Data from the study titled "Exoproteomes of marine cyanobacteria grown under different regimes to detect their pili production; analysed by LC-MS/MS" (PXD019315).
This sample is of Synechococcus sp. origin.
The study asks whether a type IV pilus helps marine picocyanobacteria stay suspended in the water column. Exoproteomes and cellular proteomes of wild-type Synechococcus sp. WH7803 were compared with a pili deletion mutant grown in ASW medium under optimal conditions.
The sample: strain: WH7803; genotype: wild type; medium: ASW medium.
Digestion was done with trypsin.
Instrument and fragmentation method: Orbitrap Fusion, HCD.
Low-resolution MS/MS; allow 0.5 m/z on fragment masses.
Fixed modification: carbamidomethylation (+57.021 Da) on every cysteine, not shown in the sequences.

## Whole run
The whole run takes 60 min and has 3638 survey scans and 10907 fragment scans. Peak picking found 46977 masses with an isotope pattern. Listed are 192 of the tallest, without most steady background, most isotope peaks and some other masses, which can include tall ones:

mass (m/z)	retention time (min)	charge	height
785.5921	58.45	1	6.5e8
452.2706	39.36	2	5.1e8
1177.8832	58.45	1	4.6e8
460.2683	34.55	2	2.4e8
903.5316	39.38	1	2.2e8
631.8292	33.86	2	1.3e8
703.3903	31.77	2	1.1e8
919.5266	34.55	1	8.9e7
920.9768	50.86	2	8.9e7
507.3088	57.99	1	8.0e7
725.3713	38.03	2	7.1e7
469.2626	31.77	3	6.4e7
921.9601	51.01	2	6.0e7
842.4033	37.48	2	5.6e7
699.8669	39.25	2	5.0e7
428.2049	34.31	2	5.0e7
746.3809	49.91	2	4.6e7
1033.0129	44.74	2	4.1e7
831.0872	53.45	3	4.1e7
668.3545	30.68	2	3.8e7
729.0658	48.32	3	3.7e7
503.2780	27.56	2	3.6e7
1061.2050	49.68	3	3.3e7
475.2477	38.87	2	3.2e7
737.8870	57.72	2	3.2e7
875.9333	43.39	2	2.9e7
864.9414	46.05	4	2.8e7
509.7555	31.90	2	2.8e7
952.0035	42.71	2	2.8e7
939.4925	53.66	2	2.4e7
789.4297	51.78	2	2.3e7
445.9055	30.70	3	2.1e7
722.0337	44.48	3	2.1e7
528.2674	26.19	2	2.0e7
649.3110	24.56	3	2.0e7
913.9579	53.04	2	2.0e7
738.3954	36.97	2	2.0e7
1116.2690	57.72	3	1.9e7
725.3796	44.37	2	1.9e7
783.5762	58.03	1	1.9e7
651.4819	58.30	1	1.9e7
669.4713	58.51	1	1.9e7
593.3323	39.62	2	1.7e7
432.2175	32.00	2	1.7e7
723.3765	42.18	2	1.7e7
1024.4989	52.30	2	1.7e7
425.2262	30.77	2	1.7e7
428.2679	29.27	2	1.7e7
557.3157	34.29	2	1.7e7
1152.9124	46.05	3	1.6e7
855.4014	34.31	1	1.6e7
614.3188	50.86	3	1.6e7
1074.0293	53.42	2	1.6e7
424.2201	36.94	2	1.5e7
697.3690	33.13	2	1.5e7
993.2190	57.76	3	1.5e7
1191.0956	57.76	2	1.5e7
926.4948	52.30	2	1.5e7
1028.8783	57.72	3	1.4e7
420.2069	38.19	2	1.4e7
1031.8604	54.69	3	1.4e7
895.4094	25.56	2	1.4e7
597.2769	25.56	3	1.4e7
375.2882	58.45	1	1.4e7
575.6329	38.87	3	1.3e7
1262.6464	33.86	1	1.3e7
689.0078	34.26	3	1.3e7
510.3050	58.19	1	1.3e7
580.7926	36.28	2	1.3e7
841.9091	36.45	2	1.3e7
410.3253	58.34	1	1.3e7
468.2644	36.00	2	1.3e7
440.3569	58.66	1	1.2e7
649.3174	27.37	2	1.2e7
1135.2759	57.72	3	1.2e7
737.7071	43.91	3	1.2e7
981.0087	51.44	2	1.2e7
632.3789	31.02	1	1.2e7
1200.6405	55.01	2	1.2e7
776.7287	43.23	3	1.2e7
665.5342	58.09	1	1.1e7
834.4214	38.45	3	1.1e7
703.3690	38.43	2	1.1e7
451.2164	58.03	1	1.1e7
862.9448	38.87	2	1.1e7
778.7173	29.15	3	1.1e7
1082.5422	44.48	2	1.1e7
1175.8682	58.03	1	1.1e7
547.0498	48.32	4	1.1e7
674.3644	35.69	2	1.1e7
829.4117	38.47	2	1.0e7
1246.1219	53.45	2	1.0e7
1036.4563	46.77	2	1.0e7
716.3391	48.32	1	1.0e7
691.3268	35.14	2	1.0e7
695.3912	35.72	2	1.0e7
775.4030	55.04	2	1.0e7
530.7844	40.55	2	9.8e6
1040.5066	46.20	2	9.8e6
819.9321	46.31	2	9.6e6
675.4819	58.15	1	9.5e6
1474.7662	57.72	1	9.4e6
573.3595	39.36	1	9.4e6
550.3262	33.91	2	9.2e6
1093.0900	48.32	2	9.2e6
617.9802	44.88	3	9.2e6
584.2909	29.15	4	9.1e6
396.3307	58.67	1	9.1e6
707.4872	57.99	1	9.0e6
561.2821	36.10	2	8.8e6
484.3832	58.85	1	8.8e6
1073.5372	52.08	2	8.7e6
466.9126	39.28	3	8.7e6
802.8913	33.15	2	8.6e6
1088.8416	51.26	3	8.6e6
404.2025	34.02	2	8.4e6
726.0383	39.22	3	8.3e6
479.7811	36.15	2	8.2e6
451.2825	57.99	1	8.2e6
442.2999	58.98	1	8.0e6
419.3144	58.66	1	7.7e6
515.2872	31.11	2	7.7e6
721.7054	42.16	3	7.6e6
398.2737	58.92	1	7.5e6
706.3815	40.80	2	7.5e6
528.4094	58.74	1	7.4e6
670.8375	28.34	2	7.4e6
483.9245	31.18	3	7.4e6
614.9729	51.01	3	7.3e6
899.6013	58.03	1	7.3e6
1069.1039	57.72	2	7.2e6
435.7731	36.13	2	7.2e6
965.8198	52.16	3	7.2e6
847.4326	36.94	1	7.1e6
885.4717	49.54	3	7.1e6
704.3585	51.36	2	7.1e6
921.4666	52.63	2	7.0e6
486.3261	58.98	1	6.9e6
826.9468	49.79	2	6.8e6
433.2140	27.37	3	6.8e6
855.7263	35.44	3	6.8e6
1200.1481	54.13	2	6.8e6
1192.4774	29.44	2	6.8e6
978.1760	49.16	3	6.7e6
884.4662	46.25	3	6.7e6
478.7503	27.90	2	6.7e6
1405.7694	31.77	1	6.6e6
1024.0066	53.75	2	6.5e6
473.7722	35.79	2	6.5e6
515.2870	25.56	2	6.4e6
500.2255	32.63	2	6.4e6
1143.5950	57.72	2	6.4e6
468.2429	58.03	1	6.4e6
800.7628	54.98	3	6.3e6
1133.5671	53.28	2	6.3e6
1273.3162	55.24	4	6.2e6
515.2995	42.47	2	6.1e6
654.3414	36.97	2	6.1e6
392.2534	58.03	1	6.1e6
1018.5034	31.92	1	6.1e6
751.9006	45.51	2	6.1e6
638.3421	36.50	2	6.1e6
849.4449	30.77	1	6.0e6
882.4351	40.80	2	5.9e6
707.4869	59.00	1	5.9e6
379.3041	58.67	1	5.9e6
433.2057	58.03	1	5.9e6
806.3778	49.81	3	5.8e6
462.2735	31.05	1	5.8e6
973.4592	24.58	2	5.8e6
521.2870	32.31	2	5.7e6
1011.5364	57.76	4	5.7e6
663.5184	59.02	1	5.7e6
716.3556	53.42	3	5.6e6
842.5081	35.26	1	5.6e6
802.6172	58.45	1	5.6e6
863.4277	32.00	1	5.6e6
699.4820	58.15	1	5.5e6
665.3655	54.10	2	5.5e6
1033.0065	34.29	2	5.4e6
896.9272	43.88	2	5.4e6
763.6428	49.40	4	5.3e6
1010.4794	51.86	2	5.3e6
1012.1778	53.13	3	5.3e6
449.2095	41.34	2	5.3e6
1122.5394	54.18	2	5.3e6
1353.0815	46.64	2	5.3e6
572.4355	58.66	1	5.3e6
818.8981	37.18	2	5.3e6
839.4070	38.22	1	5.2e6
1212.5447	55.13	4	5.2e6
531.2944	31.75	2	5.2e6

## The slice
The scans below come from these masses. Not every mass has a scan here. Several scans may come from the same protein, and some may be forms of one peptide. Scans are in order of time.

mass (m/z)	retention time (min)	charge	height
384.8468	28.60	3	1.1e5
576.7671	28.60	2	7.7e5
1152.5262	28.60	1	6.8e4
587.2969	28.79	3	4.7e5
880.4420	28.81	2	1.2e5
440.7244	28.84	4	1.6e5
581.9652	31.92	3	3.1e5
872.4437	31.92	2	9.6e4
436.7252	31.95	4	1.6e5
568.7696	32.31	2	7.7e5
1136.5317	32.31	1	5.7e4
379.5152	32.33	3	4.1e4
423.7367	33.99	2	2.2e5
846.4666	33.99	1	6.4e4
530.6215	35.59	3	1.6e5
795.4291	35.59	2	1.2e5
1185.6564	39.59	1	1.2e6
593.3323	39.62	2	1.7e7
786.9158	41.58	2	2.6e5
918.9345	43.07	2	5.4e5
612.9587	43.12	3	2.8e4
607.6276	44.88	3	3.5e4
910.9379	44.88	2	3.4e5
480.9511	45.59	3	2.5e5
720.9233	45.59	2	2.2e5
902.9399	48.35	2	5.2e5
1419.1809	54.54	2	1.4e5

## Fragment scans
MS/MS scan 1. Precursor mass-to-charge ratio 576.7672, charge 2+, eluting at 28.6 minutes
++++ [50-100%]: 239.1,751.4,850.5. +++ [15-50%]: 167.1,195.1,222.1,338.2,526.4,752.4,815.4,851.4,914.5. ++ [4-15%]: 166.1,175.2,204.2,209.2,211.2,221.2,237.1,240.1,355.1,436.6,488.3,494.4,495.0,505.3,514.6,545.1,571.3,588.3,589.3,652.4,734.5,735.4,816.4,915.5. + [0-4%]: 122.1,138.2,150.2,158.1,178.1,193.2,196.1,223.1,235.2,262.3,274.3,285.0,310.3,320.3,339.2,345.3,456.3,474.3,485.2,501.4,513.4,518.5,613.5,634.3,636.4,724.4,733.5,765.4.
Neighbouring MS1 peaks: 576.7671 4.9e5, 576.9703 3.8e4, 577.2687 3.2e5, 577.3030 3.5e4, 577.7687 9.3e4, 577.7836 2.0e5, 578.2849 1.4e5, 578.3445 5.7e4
Peak assignments:
- 175.2: y1 +R
- 345.3: y3 +GL
- 505.3: y4 +C
- 652.4: y5 +M(+15.99)
- 815.4: y6 +Y
- 914.5: y7 +V
- 526.4: y8++ +H
- 239.1: b2 +TH
- 338.2: b3 +V
- 501.4: b4 +Y
- 158.1: y1-NH3
- 488.3: y4-NH3
- 221.2: b2-H2O
- 222.1: b2-NH3
- 320.3: b3-H2O
- 211.2: a2
- 310.3: a3
- 816.4: y6 iso1
- 915.5: y7 iso1
Best match: THVYM(+15.99)CGLR [0.99]

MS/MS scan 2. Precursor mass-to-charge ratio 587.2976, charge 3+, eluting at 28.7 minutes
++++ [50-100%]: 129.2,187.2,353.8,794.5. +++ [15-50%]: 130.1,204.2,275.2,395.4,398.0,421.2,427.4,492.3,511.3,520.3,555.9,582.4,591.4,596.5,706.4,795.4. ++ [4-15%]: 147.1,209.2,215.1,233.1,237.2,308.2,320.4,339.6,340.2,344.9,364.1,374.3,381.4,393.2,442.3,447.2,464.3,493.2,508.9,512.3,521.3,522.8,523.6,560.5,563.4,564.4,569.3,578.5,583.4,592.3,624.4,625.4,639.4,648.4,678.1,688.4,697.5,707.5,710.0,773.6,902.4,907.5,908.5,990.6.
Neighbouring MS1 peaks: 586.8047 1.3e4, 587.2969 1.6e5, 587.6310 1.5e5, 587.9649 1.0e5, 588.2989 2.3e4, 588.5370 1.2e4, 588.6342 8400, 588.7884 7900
Peak assignments:
- 147.1: y1 +K
- 204.2: y2 +G
- 275.2: y3 +A
- 374.3: y4 +V
- 511.3: y5 +H
- 582.4: y6 +A
- 697.5: y7 +D
- 794.5: y8 +P
- 907.5: y9 +I
- 596.5: y11++ +HM(+15.99)
- 773.6: y14++ +KPE
- 215.1: b2 +DV
- 569.3: b5 +KPE
- 706.4: b6 +H
- 353.8: b6++
- 427.4: b7++ +M(+15.99)
- 129.2: y1-H2O
- 564.4: y6-H2O
- 688.4: b6-H2O
- 187.2: a2
- 398.0: y8++ or y11+++
- 512.3: y5 iso1
- 707.5: b6 iso1
- 795.4: y8 iso1
Best match: DVKPEHM(+15.99)IPDAHVAGK [0.99]

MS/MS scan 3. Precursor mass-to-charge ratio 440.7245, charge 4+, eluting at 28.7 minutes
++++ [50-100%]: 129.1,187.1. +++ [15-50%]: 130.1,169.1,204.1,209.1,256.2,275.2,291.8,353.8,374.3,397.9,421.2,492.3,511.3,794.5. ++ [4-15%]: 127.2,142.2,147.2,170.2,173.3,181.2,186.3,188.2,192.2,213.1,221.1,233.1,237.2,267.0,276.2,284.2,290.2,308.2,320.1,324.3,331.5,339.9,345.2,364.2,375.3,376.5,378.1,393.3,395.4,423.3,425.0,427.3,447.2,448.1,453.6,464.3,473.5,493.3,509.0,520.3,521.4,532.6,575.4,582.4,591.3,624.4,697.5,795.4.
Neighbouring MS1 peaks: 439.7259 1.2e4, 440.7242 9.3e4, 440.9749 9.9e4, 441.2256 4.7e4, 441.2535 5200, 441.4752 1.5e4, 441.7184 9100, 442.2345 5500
Same neutral mass as scan 2, in a different charge state and at about the same time. Recurring here: that scan's y1, y2, y3, y4, y5, y6, y7 and y8.
Peak assignments:
- 147.2: y1 +K
- 204.1: y2 +G
- 275.2: y3 +A
- 374.3: y4 +V
- 511.3: y5 +H
- 256.2: y5++
- 582.4: y6 +A
- 291.8: y6++
- 697.5: y7 +D
- 794.5: y8 +P
- 397.9: y8++
- 353.8: b6++
- 427.3: b7++ +M(+15.99)
- 129.1: y1-H2O
- 423.3: b4-NH3
- 187.1: a2
- 375.3: y4 iso1
- 795.4: y8 iso1
Best match: DVKPEHM(+15.99)IPDAHVAGK [0.99]

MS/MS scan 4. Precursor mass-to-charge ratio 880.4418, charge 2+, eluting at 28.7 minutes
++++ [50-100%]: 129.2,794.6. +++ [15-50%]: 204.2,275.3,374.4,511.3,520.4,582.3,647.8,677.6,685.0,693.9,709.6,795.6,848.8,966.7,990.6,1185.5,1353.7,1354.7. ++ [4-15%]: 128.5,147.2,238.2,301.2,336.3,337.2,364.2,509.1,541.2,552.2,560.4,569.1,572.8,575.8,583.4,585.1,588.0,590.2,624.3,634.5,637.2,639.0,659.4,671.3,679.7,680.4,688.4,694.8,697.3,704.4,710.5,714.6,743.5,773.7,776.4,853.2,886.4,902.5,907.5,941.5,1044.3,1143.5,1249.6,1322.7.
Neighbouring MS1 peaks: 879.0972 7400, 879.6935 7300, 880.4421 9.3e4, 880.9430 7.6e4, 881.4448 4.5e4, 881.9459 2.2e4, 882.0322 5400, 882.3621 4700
Same neutral mass as scan 3, at another charge and at about the same time. Recurring here: that scan's y1, y2, y3, y4, y5, y6, y7 and y8.
Peak assignments:
- 147.2: y1 +K
- 204.2: y2 +G
- 275.3: y3 +A
- 374.4: y4 +V
- 511.3: y5 +H
- 582.3: y6 +A
- 697.3: y7 +D
- 794.6: y8 +P
- 907.5: y9 +I
- 709.6: y13++
- 773.7: y14++ +K
- 966.7: b8
- 1249.6: b11 +PDA
- 129.2: y1-H2O
- 680.4: y7-NH3
- 776.4: y8-H2O
- 688.4: b6-H2O
- 583.4: y6 iso1
- 795.6: y8 iso1
Best match: DVKPEHM(+15.99)IPDAHVAGK [0.99]

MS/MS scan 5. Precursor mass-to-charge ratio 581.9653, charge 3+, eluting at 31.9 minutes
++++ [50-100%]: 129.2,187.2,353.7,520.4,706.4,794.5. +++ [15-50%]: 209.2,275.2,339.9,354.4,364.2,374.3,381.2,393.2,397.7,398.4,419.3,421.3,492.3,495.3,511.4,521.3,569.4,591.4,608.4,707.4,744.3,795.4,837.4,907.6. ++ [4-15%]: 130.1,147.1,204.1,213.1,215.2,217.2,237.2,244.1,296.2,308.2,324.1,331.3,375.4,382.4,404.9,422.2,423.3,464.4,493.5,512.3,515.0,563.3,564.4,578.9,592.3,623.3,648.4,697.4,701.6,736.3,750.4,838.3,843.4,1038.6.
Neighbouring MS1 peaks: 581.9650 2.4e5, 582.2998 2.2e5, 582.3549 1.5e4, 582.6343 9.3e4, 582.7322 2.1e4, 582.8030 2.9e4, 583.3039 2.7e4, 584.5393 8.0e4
Compared with scan 3, the neutral mass is about 15.99 Da lighter. The peaks in common include that scan's y1, y2, y3, y4, y5, y7, y8 and y8++. Shifted by that mass, divided by the ion's charge: that scan's b7++ to 419.3.
Peak assignments:
- 147.1: y1 +K
- 204.1: y2 +G
- 275.2: y3 +A
- 374.3: y4 +V
- 511.4: y5 +H
- 697.4: y7 +DA
- 794.5: y8 +P
- 397.7: y8++
- 907.6: y9 +I
- 1038.6: y10 +M
- 701.6: y13++ +PEH
- 215.2: b2 +DV
- 569.4: b5 +KPE
- 706.4: b6 +H
- 353.7: b6++
- 837.4: b7 +M
- 419.3: b7++
- 129.2: y1-H2O
- 564.4: y6-H2O
- 608.4: b11-H2O++
- 187.2: a2
- 707.4: b6 iso1
- 795.4: y8 iso1
- 838.3: b7 iso1
Best match: DVKPEHMIPDAHVAGK [0.99]

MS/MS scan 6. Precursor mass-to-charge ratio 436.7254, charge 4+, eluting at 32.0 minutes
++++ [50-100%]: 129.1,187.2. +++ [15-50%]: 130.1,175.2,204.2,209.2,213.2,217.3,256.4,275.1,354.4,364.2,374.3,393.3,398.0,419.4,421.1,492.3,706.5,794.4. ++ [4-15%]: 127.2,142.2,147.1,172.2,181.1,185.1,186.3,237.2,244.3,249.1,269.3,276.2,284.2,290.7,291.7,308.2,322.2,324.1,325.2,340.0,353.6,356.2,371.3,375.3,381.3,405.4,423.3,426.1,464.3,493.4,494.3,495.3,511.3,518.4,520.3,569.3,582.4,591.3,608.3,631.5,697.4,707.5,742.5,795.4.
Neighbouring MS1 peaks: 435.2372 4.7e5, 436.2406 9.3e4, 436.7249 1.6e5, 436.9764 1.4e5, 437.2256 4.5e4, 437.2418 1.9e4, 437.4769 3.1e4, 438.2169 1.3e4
Same neutral mass as scan 5, in a different charge state and at about the same time. Recurring here: that scan's y1, y2, y3, y4, y5, y7, y8 and y8++.
Peak assignments:
- 147.1: y1 +K
- 204.2: y2 +G
- 275.1: y3 +A
- 374.3: y4 +V
- 511.3: y5 +H
- 582.4: y6 +A
- 697.4: y7 +D
- 794.4: y8 +P
- 398.0: y8++
- 172.2: b3++ +DVK
- 569.3: b5 +PE
- 706.5: b6 +H
- 419.4: b7++ +M
- 129.1: y1-H2O
- 356.2: y4-H2O
- 423.3: b4-NH3
- 187.2: a2
- 795.4: y8 iso1
Best match: DVKPEHMIPDAHVAGK [0.99]

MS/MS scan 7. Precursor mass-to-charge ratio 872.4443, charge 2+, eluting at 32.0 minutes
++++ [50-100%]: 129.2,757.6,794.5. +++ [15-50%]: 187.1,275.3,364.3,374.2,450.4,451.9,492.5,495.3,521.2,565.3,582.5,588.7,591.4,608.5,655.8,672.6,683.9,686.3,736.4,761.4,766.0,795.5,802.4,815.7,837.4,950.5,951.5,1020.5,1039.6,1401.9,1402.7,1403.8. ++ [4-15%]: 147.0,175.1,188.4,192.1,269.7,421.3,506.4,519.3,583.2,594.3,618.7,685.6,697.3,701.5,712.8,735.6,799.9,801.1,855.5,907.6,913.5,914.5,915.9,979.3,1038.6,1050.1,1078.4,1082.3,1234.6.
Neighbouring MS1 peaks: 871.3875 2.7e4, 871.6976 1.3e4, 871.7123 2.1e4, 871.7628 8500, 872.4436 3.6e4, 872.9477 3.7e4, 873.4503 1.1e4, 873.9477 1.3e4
The same neutral mass as scan 5, at another charge and at about the same time. The peaks in common include that scan's y1, y3, y4, y7, y8, y9, y10 and y13++.
Peak assignments:
- 147.0: y1 +K
- 275.3: y3 +AG
- 374.2: y4 +V
- 582.5: y6 +AH
- 697.3: y7 +D
- 794.5: y8 +P
- 907.6: y9 +I
- 1038.6: y10 +M
- 588.7: y11++ +H
- 1401.9: y13 +PE
- 701.5: y13++
- 837.4: b7
- 950.5: b8 +I
- 686.3: b12++
- 735.6: b13++ +V
- 129.2: y1-H2O
- 1020.5: y10-H2O
- 187.1: a2 or y2-NH3
- 795.5: y8 iso1
Best match: DVKPEHMIPDAHVAGK [0.99]

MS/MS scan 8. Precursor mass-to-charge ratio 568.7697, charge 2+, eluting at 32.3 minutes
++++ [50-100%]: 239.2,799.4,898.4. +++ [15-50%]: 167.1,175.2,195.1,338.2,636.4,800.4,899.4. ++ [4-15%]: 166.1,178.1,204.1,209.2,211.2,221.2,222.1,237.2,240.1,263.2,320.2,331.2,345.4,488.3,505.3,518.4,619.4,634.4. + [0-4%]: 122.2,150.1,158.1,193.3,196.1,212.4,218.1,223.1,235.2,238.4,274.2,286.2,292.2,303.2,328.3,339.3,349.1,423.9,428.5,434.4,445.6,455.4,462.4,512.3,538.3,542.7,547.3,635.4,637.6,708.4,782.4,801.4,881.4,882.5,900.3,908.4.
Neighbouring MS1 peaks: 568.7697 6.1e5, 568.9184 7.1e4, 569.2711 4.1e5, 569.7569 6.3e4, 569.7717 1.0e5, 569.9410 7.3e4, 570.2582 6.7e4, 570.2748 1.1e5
Compared with scan 1, the neutral mass is about 16.00 Da lighter. Shared peaks include scan 1's b2, b3, y1 and y4. Shifted by that mass: that scan's y5 to 636.4, y6 to 799.4, y7 to 898.4.
Peak assignments:
- 175.2: y1 +R
- 505.3: y4 +CGL
- 636.4: y5 +M
- 799.4: y6 +Y
- 898.4: y7 +V
- 239.2: b2 +TH
- 338.2: b3 +V
- 158.1: y1-NH3
- 328.3: y3-NH3
- 488.3: y4-NH3
- 782.4: y6-NH3
- 881.4: y7-NH3
- 221.2: b2-H2O
- 222.1: b2-NH3
- 320.2: b3-H2O
- 211.2: a2
- 800.4: y6 iso1
- 899.4: y7 iso1
Best match: THVYMCGLR [0.99]

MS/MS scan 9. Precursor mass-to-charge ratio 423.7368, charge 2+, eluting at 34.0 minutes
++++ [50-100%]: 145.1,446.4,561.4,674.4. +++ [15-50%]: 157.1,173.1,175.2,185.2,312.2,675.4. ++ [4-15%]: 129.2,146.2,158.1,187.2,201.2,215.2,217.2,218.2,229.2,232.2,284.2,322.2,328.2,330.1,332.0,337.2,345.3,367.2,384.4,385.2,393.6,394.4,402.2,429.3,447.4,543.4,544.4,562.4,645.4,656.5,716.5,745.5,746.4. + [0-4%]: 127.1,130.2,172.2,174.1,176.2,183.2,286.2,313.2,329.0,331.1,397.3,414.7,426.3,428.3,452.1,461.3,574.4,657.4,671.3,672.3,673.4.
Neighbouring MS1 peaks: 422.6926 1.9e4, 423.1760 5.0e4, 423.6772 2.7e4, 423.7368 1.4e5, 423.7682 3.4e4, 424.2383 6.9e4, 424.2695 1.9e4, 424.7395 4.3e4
Peak assignments:
- 175.2: y1 +R
- 232.2: y2 +G
- 345.3: y3 +I
- 446.4: y4 +T
- 561.4: y5 +D
- 674.4: y6 +L
- 745.5: y7 +A
- 173.1: b2 +TA
- 286.2: b3 +L
- 157.1: y1-H2O
- 428.3: y4-H2O
- 429.3: y4-NH3
- 543.4: y5-H2O
- 656.5: y6-H2O
- 145.1: a2
- 447.4: y4 iso1
- 562.4: y5 iso1
- 675.4: y6 iso1
- 746.4: y7 iso1
Best match: TALDTIGR [0.99]

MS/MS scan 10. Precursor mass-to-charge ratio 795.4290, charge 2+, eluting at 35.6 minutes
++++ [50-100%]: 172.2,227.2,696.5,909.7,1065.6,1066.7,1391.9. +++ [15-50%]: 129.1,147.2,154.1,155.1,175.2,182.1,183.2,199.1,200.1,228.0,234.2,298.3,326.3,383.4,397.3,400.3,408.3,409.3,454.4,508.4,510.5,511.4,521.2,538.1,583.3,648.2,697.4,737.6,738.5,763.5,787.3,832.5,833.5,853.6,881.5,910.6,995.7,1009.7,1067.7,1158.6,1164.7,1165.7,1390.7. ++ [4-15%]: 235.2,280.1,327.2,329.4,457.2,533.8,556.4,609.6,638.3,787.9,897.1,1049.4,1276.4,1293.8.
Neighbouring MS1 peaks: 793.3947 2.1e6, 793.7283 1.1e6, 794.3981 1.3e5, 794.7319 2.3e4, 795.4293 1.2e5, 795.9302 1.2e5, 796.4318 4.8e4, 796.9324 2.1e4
Peak assignments:
- 147.2: y1 +K
- 234.2: y2 +S
- 397.3: y3 +Y
- 510.5: y4 +L
- 609.6: y5 +V
- 737.6: y6 +K
- 909.7: y8 +GD
- 1065.6: y10 +GV
- 1164.7: y11 +V
- 1293.8: y12 +E
- 1390.7: y13 +P
- 738.5: b8
- 853.6: b9 +D
- 129.1: y1-H2O
- 182.1: b2-H2O
- 280.1: b3-NH3
- 408.3: b4-H2O
- 508.4: b5-NH3
- 172.2: a2
- 787.3: precursor-NH3++
- 910.6: y8 iso1
Best match: QAPEVGVGDKVLYSK [0.99]

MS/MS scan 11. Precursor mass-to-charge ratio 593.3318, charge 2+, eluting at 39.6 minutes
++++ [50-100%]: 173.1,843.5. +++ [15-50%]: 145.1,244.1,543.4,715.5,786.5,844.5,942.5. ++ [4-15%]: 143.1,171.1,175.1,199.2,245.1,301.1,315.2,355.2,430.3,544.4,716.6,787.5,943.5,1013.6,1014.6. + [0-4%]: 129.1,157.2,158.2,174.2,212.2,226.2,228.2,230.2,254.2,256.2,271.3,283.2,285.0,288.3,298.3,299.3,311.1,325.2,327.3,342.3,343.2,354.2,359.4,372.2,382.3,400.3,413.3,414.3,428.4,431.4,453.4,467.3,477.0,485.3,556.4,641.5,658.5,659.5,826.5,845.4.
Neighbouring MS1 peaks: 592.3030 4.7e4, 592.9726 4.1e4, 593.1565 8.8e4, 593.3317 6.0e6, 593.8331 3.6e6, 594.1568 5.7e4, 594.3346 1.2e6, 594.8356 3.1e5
Peak assignments:
- 175.1: y1 +R
- 288.3: y2 +L
- 359.4: y3 +A
- 430.3: y4 +A
- 543.4: y5 +I
- 658.5: y6 +D
- 715.5: y7 +G
- 786.5: y8 +A
- 843.5: y9 +G
- 942.5: y10 +V
- 1013.6: y11 +A
- 173.1: b2 +TA
- 244.1: b3 +A
- 343.2: b4 +V
- 400.3: b5 +G
- 157.2: y1-H2O
- 271.3: y2-NH3
- 342.3: y3-NH3
- 826.5: y9-NH3
- 382.3: b5-H2O
- 145.1: a2
- 315.2: a4
- 372.2: a5
- 431.4: y4 iso1
- 544.4: y5 iso1
- 659.5: y6 iso1
- 716.6: y7 iso1
- 787.5: y8 iso1
- 844.5: y9 iso1
- 943.5: y10 iso1
- 1014.6: y11 iso1
Best match: TAAVGAGDIAALR [0.99]

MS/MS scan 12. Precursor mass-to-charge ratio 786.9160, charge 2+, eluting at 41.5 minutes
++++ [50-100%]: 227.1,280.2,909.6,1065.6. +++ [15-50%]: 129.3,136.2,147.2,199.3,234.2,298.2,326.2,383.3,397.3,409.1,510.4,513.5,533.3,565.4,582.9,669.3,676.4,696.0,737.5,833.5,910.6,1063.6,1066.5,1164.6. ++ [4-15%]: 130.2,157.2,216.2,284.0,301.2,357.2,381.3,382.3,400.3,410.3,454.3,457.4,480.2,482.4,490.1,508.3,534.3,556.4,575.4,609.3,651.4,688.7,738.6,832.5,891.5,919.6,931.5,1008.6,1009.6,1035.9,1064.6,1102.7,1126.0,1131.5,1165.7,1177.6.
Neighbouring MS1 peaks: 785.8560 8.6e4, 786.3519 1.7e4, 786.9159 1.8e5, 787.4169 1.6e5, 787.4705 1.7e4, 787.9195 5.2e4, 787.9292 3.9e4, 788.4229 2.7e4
Relative to scan 10, the neutral mass is about 17.03 Da lighter. Shared peaks include that scan's y2, y3, y4, y5, y6, y8, y10 and y11.
Peak assignments:
- 147.2: y1 +K
- 234.2: y2 +S
- 397.3: y3 +Y
- 510.4: y4 +L
- 609.3: y5 +V
- 737.5: y6 +K
- 909.6: y8 +GD
- 1008.6: y9 +V
- 1065.6: y10 +G
- 533.3: y10++
- 1164.6: y11 +V
- 582.9: y11++
- 696.0: y13++ +PE
- 280.2: b3 +(-17.03)-QAP
- 409.1: b4 +E
- 508.3: b5 +V
- 565.4: b6 +G
- 1063.6: b11
- 129.3: y1-H2O
- 216.2: y2-H2O
- 891.5: y8-H2O
- 381.3: a4
- 136.2: imm Y
- 410.3: b4 iso1
- 910.6: y8 iso1
- 1064.6: b11 iso1
- 1066.5: y10 iso1
- 1165.7: y11 iso1
Best match: (-17.03)-QAPEVGVGDKVLYSK [0.99]

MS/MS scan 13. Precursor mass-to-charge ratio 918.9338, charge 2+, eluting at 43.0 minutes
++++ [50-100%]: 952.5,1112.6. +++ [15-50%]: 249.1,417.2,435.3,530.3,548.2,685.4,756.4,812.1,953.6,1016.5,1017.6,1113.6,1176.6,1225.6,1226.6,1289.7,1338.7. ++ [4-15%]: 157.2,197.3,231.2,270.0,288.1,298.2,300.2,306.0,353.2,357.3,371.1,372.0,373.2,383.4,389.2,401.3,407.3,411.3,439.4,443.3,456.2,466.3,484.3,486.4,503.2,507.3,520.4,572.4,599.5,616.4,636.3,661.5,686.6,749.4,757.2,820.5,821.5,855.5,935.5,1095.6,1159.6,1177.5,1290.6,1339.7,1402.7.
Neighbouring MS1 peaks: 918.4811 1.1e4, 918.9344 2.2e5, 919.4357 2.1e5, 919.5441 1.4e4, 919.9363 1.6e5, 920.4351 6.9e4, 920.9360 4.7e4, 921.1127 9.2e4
Peak assignments:
- 507.3: y4
- 636.3: y5 +E
- 749.4: y6 +I
- 820.5: y7 +A
- 1016.5: y9 +PV
- 1176.6: y10 +C
- 1289.7: y11 +I
- 1402.7: y12 +L
- 249.1: b2 +M(+15.99)T
- 306.0: b3 +G
- 435.3: b4 +E
- 548.2: b5 +L
- 661.5: b6 +I
- 1017.6: b9 +CPV
- 157.2: y1-H2O
- 1159.6: y10-NH3
- 231.2: b2-H2O
- 288.1: b3-H2O
- 417.2: b4-H2O
- 530.3: b5-H2O
- 407.3: a4
- 520.4: a5
- 1177.5: y10 iso1
- 1290.6: y11 iso1
Best match: M(+15.99)TGELICPVAIEQGM(+15.99)R [0.99]

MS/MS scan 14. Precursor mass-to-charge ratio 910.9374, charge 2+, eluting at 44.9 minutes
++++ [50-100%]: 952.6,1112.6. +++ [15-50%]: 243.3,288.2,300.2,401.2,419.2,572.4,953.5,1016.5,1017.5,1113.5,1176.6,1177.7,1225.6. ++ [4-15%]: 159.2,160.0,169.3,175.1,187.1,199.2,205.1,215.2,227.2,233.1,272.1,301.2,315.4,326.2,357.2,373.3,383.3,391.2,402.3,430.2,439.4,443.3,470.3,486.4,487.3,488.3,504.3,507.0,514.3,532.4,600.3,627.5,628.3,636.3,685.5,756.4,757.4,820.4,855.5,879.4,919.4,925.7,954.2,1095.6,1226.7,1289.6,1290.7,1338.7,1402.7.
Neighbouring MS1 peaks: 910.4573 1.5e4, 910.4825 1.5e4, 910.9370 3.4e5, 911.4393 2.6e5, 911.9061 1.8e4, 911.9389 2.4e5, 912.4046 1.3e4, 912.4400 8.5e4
Against scan 13, the neutral mass is about 15.99 Da lighter. Recurring here: scan 13's y5, y7, y9, y10, y11 and y12. Moved by the same mass: scan 13's b2 to 233.1, b4 to 419.2, b5 to 532.4.
Peak assignments:
- 175.1: y1 +R
- 636.3: y5
- 820.4: y7 +AI
- 919.4: y8 +V
- 1016.5: y9 +P
- 1176.6: y10 +C
- 1289.6: y11 +I
- 1402.7: y12 +L
- 233.1: b2 +MT
- 419.2: b4 +GE
- 532.4: b5 +L
- 215.2: b2-H2O
- 272.1: b3-H2O
- 401.2: b4-H2O
- 514.3: b5-H2O
- 627.5: b6-H2O
- 205.1: a2
- 391.2: a4
- 504.3: a5
- 402.3: b4-H2O iso1
- 1017.5: y9 iso1
- 1177.7: y10 iso1
- 1290.7: y11 iso1
Best match: MTGELICPVAIEQGM(+15.99)R [0.99]

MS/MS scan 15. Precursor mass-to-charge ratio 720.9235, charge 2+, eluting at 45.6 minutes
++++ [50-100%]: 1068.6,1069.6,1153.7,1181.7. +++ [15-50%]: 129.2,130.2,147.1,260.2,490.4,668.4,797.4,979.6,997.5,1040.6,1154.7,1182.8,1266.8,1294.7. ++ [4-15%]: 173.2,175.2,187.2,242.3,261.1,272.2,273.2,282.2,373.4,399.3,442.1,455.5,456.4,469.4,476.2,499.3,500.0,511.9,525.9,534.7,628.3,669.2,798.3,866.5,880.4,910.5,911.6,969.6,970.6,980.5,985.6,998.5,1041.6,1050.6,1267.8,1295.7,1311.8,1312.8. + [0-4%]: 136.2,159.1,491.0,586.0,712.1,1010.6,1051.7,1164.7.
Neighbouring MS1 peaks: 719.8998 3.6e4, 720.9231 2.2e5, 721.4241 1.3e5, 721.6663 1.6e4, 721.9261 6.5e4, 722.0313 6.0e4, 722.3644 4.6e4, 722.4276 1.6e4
Peak assignments:
- 147.1: y1 +K
- 260.2: y2 +L
- 373.4: y3 +I
- 985.6: y9
- 187.2: b2 +VS
- 456.4: b4 +IR
- 668.4: b6 +PD
- 797.4: b7 +E
- 910.5: b8 +I
- 997.5: b9 +S
- 499.3: b9++
- 1068.6: b10 +A
- 1181.7: b11 +I
- 1294.7: b12 +L
- 129.2: y1-H2O
- 242.3: y2-H2O
- 282.2: b3-H2O
- 979.6: b9-H2O
- 490.4: b9-H2O++
- 1050.6: b10-H2O
- 525.9: b10-H2O++
- 1164.7: b11-NH3
- 159.1: a2
- 272.2: a3
- 969.6: a9
- 1040.6: a10
- 1153.7: a11
- 1266.8: a12
- 712.1: precursor-H2O++
- 798.3: b7 iso1
- 911.6: b8 iso1
- 998.5: b9 iso1
- 1069.6: b10 iso1
- 1182.8: b11 iso1
- 1295.7: b12 iso1
Best match: VSIRPDEISAILK [0.99]

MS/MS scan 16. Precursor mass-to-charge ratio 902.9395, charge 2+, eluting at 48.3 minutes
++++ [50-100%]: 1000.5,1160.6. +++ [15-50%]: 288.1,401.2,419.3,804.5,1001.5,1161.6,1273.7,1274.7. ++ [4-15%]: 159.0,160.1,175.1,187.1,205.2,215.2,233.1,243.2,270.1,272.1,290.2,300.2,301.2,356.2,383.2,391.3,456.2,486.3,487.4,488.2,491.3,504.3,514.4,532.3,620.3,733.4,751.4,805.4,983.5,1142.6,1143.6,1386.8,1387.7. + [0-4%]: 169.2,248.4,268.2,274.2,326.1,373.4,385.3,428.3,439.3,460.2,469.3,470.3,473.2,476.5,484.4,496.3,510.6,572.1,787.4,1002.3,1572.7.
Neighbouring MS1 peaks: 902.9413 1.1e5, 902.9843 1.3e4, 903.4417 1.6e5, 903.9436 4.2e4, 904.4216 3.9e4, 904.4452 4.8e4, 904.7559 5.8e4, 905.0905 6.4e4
Relative to scan 14, this peptide measures about 16.00 Da lighter. Shared peaks include scan 14's b2, b4, b5 and y1. Shifted by that mass: scan 14's y5 to 620.3, y7 to 804.5, y9 to 1000.5, y10 to 1160.6, y11 to 1273.7.
Peak assignments:
- 175.1: y1 +R
- 491.3: y4 +QGM
- 620.3: y5 +E
- 733.4: y6 +I
- 804.5: y7 +A
- 1000.5: y9 +PV
- 1160.6: y10 +C
- 1273.7: y11 +I
- 1386.8: y12 +L
- 1572.7: y14 +GE
- 233.1: b2 +MT
- 290.2: b3 +G
- 419.3: b4 +E
- 532.3: b5 +L
- 805.4: b7 +IC
- 288.1: y2-H2O
- 473.2: y4-H2O
- 1142.6: y10-H2O
- 1143.6: y10-NH3
- 215.2: b2-H2O
- 272.1: b3-H2O
- 401.2: b4-H2O
- 514.4: b5-H2O
- 205.2: a2
- 391.3: a4
- 504.3: a5
- 1161.6: y10 iso1
- 1274.7: y11 iso1
- 1387.7: y12 iso1
Best match: MTGELICPVAIEQGMR [0.99]

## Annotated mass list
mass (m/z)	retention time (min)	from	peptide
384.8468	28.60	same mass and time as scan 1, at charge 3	THVYM(+15.99)CGLR
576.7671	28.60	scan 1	THVYM(+15.99)CGLR
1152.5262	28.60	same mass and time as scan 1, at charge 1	THVYM(+15.99)CGLR
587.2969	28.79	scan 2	DVKPEHM(+15.99)IPDAHVAGK
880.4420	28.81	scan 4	DVKPEHM(+15.99)IPDAHVAGK
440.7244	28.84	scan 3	DVKPEHM(+15.99)IPDAHVAGK
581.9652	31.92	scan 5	DVKPEHMIPDAHVAGK
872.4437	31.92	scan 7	DVKPEHMIPDAHVAGK
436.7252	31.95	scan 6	DVKPEHMIPDAHVAGK
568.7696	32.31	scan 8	THVYMCGLR
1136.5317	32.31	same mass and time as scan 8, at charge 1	THVYMCGLR
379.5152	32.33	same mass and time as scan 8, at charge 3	THVYMCGLR
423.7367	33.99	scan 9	TALDTIGR
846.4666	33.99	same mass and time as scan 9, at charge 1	TALDTIGR
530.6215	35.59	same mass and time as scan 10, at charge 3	QAPEVGVGDKVLYSK
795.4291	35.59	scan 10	QAPEVGVGDKVLYSK
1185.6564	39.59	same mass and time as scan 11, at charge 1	TAAVGAGDIAALR
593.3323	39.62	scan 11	TAAVGAGDIAALR
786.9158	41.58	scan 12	(-17.03)-QAPEVGVGDKVLYSK
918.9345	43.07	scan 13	M(+15.99)TGELICPVAIEQGM(+15.99)R
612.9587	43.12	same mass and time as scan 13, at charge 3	M(+15.99)TGELICPVAIEQGM(+15.99)R
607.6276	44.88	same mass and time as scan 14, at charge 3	MTGELICPVAIEQGM(+15.99)R
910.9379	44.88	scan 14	MTGELICPVAIEQGM(+15.99)R
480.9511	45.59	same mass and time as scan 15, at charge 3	VSIRPDEISAILK
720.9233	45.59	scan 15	VSIRPDEISAILK
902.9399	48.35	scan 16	MTGELICPVAIEQGMR
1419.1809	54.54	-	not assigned